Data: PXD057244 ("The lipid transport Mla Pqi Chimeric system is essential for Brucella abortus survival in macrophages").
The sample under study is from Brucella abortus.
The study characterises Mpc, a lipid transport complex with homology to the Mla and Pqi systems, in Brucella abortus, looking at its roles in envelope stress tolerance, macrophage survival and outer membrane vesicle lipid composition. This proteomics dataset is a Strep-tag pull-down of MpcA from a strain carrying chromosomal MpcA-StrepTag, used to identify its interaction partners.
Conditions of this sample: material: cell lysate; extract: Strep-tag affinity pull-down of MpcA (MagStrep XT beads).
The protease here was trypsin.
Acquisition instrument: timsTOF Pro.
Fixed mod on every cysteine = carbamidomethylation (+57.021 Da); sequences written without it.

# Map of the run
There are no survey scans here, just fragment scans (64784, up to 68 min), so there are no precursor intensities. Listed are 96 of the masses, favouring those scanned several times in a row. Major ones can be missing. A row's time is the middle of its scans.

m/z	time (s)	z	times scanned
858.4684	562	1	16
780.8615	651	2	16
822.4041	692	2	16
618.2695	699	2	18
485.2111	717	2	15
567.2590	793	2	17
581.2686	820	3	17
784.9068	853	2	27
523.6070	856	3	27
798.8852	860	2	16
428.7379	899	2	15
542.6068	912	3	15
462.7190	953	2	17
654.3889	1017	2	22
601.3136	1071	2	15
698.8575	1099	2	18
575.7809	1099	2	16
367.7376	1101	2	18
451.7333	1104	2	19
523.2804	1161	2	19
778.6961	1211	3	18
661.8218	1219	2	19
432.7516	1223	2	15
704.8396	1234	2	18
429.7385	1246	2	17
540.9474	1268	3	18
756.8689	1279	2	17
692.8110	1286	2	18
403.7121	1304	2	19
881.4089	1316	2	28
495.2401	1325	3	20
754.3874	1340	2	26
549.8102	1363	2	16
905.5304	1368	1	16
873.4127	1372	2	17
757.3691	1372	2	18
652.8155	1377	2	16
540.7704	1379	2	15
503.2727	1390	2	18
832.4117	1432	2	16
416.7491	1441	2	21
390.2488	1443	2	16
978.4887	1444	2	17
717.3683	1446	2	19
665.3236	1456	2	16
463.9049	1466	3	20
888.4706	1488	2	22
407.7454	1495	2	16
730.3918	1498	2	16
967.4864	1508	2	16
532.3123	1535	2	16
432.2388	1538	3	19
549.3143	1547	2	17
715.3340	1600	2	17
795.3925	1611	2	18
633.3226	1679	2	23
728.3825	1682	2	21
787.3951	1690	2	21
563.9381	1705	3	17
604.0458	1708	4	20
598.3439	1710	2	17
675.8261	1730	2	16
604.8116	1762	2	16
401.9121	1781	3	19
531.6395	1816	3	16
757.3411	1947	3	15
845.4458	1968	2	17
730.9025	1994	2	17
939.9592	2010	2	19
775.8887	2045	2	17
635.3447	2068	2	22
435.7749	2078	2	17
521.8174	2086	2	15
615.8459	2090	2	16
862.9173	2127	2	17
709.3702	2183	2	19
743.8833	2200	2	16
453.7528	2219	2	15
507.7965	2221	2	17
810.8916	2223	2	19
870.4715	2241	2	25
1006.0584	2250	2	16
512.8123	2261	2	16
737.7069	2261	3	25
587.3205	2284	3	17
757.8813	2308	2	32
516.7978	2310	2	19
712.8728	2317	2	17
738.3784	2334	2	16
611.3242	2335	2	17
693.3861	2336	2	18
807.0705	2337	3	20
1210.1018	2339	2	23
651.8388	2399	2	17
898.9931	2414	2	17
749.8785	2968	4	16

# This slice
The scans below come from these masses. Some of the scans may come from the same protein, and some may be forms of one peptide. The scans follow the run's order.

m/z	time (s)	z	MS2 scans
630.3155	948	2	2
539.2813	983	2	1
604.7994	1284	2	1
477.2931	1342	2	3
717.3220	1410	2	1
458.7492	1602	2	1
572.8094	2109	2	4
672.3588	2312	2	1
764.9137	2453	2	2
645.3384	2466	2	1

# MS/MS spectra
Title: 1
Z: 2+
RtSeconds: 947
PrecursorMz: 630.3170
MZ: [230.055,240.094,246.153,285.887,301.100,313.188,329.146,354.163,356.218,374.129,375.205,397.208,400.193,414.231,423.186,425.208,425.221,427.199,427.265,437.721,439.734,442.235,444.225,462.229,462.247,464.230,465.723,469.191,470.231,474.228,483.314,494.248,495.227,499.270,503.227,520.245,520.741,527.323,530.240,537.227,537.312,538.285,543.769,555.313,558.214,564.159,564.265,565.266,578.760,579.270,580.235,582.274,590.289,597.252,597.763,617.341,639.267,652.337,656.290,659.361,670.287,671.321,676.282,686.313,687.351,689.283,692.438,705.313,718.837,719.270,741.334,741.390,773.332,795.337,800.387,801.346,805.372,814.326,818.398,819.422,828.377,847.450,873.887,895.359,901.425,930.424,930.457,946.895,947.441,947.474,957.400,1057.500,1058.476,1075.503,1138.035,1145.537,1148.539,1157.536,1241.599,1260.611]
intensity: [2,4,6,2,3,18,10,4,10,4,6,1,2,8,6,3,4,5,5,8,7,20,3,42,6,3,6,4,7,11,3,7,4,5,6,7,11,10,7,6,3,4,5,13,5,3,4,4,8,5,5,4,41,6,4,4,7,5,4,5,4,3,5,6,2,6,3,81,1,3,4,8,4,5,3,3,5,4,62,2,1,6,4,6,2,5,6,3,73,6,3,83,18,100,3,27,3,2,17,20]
Interpretation: LAQELDQSEAR
Certainty: 99%
Peaks accounted for: {"246.153": "y2", "313.188": "b3", "329.146": "internal-AQE", "375.205": "y3", "414.231": "a4", "425.208": "b4-NH3", "442.235": "b4", "444.225": "y4-H2O", "462.229": "y4", "474.228": "y8^2+", "537.312": "b5-H2O", "538.285": "b5-NH3", "555.313": "b5", "565.266": "y10-NH3^2+", "590.289": "y5", "652.337": "b6-H2O", "705.313": "y6", "800.387": "y7-H2O", "818.398": "y7", "930.424": "y8-NH3", "947.441": "y8", "1057.500": "y9-H2O", "1058.476": "y9-NH3", "1075.503": "y9"}

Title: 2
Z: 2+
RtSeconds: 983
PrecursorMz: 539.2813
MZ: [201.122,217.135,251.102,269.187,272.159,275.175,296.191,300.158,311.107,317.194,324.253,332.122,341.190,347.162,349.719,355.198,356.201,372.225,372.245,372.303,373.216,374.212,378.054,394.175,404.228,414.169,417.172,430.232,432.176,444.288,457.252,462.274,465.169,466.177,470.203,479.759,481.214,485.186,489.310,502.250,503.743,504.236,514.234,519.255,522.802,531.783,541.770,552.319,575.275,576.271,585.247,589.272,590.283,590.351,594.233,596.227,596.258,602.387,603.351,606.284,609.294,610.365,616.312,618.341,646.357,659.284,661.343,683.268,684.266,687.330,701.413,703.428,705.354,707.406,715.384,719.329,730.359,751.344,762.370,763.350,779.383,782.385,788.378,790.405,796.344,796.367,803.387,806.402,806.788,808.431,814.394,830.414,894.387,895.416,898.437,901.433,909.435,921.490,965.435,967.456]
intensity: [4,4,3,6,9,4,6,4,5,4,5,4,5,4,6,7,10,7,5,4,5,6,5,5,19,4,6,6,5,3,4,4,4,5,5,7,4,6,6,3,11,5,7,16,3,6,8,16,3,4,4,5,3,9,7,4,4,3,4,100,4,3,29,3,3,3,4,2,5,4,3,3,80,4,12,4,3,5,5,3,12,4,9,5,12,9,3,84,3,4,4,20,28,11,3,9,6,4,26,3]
Interpretation: TGITVSDSAAR
Certainty: 99%
Peaks accounted for: {"272.159": "b3", "317.194": "y3", "355.198": "b4-H2O", "373.216": "b4", "404.228": "y4", "479.759": "y10-H2O^2+", "519.255": "y5", "606.284": "y6", "705.354": "y7", "806.402": "y8", "814.394": "b9-H2O"}
Another precursor seems to contribute: IADYPM[Oxidation]PQK/2 at m/z 539.77, with b3 300.158, y3 372.225, y5 616.312, y6 779.383

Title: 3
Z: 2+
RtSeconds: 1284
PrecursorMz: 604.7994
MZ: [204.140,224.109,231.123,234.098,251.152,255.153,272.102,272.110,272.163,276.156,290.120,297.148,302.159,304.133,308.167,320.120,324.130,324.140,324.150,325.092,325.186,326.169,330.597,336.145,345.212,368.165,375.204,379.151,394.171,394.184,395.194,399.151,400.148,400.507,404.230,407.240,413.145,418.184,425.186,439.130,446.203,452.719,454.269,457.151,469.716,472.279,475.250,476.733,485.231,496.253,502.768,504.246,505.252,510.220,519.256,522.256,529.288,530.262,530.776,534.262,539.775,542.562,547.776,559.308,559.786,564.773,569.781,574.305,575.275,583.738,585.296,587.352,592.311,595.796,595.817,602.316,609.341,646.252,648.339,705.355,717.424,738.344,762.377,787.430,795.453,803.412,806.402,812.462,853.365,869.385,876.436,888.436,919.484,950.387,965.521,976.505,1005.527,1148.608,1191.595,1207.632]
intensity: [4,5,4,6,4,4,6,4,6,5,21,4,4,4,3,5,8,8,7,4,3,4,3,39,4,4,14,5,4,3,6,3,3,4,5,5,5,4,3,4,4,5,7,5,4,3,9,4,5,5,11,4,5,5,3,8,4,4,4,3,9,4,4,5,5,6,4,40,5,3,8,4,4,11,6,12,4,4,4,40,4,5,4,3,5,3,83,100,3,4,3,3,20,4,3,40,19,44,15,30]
Compared with scan 2, the neutral mass is about 131.04 Da heavier. Recurring here: that scan's y4, y5, y7 and y8. Shifted by that mass: scan 2's b4 to 504.246 (b5 here).
Interpretation: MTGITVSDSAAR
Certainty: 99%
Peaks accounted for: {"272.102": "b3-H2O", "272.163": "internal-TGI", "290.120": "b3", "395.194": "y8-NH3^2+", "404.230": "y4", "504.246": "b5", "519.256": "y5", "530.776": "y11-NH3^2+", "585.296": "b6-H2O", "595.796": "prec-H2O^2+", "705.355": "y7", "806.402": "y8", "919.484": "y9", "976.505": "y10"}

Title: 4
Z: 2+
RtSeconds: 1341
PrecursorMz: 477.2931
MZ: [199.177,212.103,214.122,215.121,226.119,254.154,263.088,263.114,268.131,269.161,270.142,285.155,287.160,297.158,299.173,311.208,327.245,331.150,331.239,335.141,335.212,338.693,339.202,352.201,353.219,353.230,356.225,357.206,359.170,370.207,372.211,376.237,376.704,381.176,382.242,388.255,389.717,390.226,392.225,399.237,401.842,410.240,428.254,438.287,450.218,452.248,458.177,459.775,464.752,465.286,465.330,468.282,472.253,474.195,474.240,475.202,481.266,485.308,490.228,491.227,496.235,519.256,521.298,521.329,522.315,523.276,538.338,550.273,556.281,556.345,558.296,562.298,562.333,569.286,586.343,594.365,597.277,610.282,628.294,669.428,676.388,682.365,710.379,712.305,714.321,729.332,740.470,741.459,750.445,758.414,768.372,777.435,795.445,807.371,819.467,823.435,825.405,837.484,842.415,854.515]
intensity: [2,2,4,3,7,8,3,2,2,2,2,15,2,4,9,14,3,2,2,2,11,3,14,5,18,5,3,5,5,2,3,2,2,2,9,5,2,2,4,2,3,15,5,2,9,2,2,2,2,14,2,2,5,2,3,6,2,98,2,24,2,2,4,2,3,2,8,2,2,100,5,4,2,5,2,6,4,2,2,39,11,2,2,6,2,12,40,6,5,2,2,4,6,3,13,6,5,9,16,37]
Interpretation: VNAIAPGAIK
Certainty: 99%
Peaks accounted for: {"214.122": "b2", "226.119": "internal-APG", "268.131": "b3-NH3", "285.155": "b3", "297.158": "internal-APGA", "299.173": "internal-NAI", "331.239": "y3", "335.212": "y7^2+", "339.202": "internal-IAPG", "353.219": "internal-AIAP", "370.207": "internal-NAIA", "388.255": "y4", "452.248": "b5-NH3", "468.282": "prec-H2O^2+", "485.308": "y5", "556.345": "y6", "669.428": "y7", "676.388": "b8-H2O", "740.470": "y8", "837.484": "y9-NH3", "854.515": "y9"}

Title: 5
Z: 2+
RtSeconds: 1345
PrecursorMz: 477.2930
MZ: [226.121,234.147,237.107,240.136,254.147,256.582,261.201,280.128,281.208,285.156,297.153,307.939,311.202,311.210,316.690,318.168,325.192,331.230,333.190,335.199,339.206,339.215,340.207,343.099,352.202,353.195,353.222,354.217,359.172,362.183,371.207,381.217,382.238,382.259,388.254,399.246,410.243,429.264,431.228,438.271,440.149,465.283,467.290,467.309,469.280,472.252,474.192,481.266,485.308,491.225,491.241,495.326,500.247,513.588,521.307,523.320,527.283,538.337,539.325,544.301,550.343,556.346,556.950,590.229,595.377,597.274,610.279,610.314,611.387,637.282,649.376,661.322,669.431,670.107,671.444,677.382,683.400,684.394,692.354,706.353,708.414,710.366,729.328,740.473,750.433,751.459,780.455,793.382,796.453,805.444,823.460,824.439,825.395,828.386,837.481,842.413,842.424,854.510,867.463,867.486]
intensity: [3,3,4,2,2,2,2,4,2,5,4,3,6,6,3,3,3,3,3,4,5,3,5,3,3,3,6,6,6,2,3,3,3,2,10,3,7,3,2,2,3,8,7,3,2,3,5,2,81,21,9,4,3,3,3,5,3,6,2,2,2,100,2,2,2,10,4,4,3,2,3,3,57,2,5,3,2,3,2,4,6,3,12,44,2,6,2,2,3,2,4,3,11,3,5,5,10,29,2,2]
Same precursor as scan 4 and at about the same time. Recurring here: that scan's b3, y3, y4, y5, y6, y7, y8 and y9.
Interpretation: VNAIAPGAIK
Certainty: 99%
Peaks accounted for: {"226.121": "internal-APG", "285.156": "b3", "331.230": "y3", "381.217": "b4-NH3", "388.254": "y4", "469.280": "b5", "485.308": "y5", "539.325": "y6-NH3", "556.346": "y6", "669.431": "y7", "740.473": "y8", "837.481": "y9-NH3", "854.510": "y9"}

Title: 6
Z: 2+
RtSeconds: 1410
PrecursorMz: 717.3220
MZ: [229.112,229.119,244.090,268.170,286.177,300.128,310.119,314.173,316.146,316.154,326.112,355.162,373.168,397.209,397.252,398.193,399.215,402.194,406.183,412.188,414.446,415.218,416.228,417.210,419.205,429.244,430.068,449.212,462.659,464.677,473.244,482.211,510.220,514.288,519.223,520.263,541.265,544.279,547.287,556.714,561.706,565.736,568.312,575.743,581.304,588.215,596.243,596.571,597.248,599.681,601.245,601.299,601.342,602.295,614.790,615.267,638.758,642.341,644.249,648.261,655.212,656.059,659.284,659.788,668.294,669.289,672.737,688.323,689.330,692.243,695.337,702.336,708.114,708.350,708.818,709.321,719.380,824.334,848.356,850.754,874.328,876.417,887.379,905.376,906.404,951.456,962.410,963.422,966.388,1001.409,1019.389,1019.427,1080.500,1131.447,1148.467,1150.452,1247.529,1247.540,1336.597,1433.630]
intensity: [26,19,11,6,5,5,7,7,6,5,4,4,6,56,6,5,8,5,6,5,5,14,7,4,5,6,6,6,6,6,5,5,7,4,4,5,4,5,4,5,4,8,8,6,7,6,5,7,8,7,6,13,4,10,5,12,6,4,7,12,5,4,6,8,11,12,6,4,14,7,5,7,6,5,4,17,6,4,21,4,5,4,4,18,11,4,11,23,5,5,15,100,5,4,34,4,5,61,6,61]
Interpretation: VSVEGGGCSGFSYK
Certainty: 99%
Peaks accounted for: {"268.170": "b3-H2O", "286.177": "b3", "397.209": "y3", "415.218": "b4", "510.220": "y10^2+", "544.279": "y4", "565.736": "y11-H2O^2+", "601.299": "y5", "615.267": "y12-H2O^2+", "659.284": "y13-NH3^2+", "659.788": "y13-NH3^2+ isotope", "688.323": "y6", "708.818": "prec-NH3^2+", "848.356": "y7", "887.379": "y8-H2O", "905.376": "y8", "962.410": "y9", "1001.409": "y10-H2O", "1019.427": "y10", "1131.447": "y11-NH3", "1148.467": "y11", "1247.540": "y12", "1433.630": "prec"}

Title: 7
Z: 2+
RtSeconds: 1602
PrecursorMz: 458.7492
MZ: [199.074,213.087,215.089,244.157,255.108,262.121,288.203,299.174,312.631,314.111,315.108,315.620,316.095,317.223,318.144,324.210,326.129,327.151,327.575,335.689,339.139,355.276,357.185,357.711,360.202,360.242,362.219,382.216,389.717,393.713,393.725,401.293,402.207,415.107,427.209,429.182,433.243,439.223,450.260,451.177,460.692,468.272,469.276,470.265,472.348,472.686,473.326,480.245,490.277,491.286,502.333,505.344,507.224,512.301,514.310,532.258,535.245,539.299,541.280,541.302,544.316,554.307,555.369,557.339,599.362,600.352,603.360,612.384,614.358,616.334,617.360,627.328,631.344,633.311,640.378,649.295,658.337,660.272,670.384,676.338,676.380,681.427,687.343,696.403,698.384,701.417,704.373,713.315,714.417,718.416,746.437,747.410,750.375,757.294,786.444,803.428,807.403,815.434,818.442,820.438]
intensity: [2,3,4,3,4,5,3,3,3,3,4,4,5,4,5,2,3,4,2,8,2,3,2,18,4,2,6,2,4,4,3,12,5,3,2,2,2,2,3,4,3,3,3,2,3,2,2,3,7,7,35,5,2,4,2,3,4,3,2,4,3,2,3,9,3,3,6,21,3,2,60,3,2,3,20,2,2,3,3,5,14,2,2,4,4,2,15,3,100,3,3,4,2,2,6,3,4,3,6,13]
Interpretation: MAPDTILR
Certainty: 98%
Peaks accounted for: {"288.203": "y2", "357.711": "y6^2+", "502.333": "y4", "617.360": "y5", "696.403": "y6-H2O", "714.417": "y6"}

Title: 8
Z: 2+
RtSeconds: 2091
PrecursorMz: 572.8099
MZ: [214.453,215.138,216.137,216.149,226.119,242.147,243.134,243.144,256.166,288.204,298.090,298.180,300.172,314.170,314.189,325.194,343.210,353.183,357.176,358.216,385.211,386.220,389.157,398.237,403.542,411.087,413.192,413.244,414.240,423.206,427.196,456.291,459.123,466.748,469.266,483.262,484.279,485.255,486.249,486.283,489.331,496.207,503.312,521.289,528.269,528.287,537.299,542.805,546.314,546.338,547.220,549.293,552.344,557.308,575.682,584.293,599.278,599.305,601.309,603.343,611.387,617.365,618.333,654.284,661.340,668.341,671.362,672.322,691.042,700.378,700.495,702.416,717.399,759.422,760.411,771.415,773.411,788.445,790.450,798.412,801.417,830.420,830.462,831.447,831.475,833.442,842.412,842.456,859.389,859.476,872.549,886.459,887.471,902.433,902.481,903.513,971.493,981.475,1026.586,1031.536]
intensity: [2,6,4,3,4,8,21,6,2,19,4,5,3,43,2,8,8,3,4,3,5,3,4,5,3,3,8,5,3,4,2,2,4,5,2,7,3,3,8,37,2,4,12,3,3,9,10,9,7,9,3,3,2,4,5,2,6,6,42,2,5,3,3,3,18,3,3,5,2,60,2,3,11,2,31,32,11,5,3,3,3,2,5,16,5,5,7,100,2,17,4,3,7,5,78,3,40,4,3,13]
Interpretation: LEAANREVSR
Certainty: 85%
Peaks accounted for: {"215.138": "a2", "243.134": "b2", "314.170": "b3", "343.210": "y3-H2O", "385.211": "b4", "760.411": "y6", "831.447": "y7", "902.481": "y8", "1031.536": "y9"}

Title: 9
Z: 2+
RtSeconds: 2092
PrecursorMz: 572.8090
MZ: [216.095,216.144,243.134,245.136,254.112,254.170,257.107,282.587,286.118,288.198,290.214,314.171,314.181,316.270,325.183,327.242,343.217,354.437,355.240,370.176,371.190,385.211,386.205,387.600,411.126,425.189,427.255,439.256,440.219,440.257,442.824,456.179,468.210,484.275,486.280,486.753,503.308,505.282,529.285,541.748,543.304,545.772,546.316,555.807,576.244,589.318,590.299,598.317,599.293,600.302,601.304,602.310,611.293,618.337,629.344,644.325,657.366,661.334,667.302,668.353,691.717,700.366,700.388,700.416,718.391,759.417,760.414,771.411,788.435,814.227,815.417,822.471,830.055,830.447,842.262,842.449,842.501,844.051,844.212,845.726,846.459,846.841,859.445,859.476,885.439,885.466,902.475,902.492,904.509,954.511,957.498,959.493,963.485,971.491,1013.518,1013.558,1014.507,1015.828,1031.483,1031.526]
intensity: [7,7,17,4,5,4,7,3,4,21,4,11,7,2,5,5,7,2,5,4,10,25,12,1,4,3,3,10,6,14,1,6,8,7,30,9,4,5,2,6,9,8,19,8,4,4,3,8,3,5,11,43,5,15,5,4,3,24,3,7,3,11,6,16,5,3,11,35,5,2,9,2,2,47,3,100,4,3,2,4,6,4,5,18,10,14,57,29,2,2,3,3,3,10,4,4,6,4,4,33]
Same precursor as scan 8 and at about the same time. Recurring here: scan 8's b2, b3, b4, y6, y8 and y9.
Interpretation: LEAANREVSR
Certainty: 90%
Peaks accounted for: {"243.134": "b2", "314.171": "b3", "385.211": "b4", "629.344": "y5-NH3", "760.414": "y6", "885.466": "y8-NH3", "902.475": "y8", "1013.518": "y9-H2O", "1014.507": "y9-NH3", "1031.526": "y9"}

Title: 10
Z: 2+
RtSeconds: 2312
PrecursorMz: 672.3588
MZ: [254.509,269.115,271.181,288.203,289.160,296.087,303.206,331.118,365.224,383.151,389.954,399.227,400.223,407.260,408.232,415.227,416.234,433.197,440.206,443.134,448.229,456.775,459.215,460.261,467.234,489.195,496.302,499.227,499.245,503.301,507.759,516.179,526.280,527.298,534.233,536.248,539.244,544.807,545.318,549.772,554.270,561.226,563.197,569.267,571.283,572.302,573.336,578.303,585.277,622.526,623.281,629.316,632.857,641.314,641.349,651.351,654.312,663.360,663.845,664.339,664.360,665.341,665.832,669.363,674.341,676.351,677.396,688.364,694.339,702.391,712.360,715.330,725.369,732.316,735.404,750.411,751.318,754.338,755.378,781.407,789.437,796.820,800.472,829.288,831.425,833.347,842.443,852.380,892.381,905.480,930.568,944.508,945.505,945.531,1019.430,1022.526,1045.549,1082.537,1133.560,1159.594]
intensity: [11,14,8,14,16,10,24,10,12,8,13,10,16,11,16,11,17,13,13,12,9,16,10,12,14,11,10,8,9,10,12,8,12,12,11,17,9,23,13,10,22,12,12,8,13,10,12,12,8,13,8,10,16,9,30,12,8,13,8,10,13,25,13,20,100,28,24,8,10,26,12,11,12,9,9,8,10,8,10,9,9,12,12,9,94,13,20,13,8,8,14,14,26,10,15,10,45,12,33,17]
Interpretation: ALNTLEEAVDLR
Certainty: 99%
Peaks accounted for: {"271.181": "a3", "288.203": "y2", "400.223": "b4", "573.336": "y5", "663.360": "prec-H2O^2+", "663.845": "prec-NH3^2+", "702.391": "y6", "831.425": "y7", "944.508": "y8", "1045.549": "y9", "1159.594": "y10"}

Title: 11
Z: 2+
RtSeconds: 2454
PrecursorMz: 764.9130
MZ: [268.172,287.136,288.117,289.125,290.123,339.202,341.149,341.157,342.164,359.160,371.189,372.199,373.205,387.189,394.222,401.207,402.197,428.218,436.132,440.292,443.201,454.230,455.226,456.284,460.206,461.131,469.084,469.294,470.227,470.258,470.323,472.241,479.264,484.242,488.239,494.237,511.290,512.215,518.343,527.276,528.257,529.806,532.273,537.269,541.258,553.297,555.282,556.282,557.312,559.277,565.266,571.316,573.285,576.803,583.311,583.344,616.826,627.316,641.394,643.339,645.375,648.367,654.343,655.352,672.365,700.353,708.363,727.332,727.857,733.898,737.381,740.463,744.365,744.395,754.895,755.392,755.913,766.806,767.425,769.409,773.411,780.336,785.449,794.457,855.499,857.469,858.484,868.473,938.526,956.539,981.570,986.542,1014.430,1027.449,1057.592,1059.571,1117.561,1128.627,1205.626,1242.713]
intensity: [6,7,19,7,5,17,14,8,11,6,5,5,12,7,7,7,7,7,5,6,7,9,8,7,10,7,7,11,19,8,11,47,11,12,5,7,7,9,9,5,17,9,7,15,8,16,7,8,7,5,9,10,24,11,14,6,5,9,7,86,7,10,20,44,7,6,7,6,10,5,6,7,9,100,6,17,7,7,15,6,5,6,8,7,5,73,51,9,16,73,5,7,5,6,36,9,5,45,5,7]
Interpretation: TDALATVLTPEIER
Certainty: 99%
Peaks accounted for: {"287.136": "y2-NH3", "288.117": "b3", "373.205": "a4", "401.207": "b4", "454.230": "b5-H2O", "470.258": "y8-NH3^2+", "472.241": "b5", "555.282": "b6-H2O", "573.285": "b6", "643.339": "y5", "648.367": "y12-NH3^2+", "654.343": "b7-H2O", "672.365": "b7", "744.395": "y6", "755.913": "prec-H2O^2+", "767.425": "b8-H2O", "785.449": "b8", "857.469": "y7", "868.473": "b9-H2O", "938.526": "y8-H2O", "956.539": "y8", "1057.592": "y9", "1128.627": "y10"}

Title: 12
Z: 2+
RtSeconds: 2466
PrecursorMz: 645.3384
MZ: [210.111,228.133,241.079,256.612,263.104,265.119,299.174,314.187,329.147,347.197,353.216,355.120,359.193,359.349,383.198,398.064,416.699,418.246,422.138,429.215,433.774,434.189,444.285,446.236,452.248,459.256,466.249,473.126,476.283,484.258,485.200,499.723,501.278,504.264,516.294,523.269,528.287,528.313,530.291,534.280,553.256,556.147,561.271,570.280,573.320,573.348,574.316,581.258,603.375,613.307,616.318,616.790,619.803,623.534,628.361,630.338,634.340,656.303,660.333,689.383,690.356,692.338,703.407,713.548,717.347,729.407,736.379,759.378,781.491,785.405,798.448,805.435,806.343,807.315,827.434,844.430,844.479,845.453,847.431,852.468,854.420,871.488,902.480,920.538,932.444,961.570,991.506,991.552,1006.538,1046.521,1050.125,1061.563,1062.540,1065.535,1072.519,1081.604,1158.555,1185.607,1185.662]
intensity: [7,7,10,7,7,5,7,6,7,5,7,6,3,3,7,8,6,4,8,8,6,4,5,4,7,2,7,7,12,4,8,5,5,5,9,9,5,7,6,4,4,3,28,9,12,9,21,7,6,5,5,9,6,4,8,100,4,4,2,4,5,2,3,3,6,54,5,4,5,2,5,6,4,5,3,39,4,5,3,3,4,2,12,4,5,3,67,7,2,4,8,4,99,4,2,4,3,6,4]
Interpretation: NIAFDVGPMGIR
Certainty: 99%
Peaks accounted for: {"228.133": "b2", "263.104": "internal-FD", "299.174": "b3", "418.246": "a4", "429.215": "b4-NH3", "446.236": "b4", "523.269": "y10-NH3^2+", "561.271": "b5", "573.320": "y5", "613.307": "y6-NH3", "630.338": "y6", "660.333": "b6", "717.347": "b7", "729.407": "y7", "844.430": "y8", "991.506": "y9", "1062.540": "y10"}

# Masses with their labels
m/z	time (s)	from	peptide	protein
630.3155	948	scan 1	LAQELDQSEAR	DUF4164 domain-containing protein (Q57BF5)
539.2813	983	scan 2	TGITVSDSAAR	HesB/YadR/YfhF family protein (Q57DN2)
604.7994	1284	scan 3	MTGITVSDSAAR	HesB/YadR/YfhF family protein (Q57DN2)
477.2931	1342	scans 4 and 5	VNAIAPGAIK	7-alpha-hydroxysteroid dehydrogenase (Q57BQ7)
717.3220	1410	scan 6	VSVEGGGCSGFSYK	HesB/YadR/YfhF family protein (Q57DN2)
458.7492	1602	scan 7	MAPDTILR	DUF4164 domain-containing protein (Q57BF5)
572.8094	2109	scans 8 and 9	LEAANREVSR	DUF4164 domain-containing protein (Q57BF5)
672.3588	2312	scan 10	ALNTLEEAVDLR	DUF4164 domain-containing protein (Q57BF5)
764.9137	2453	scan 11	TDALATVLTPEIER	7-alpha-hydroxysteroid dehydrogenase (Q57BQ7)
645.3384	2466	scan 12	NIAFDVGPMGIR	7-alpha-hydroxysteroid dehydrogenase (Q57BQ7)

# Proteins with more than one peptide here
- Scans 1, 7, 8, 9 and 10: 4 peptides of DUF4164 domain-containing protein (BruAb1_1710, Q57BF5). These scans cover residues 1-8, 17-28, 52-62 and 66-75 of its 90 residues.
- Scans 2, 3 and 6: 3 peptides of HesB/YadR/YfhF family protein (BruAb1_0887, Q57DN2). These scans cover residues 1-12 and 29-42 of its 108 residues.
- Scans 4, 5, 11 and 12: 3 peptides of 7-alpha-hydroxysteroid dehydrogenase (BruAb1_1604, Q57BQ7). These scans cover residues 172-207 of its 255 residues.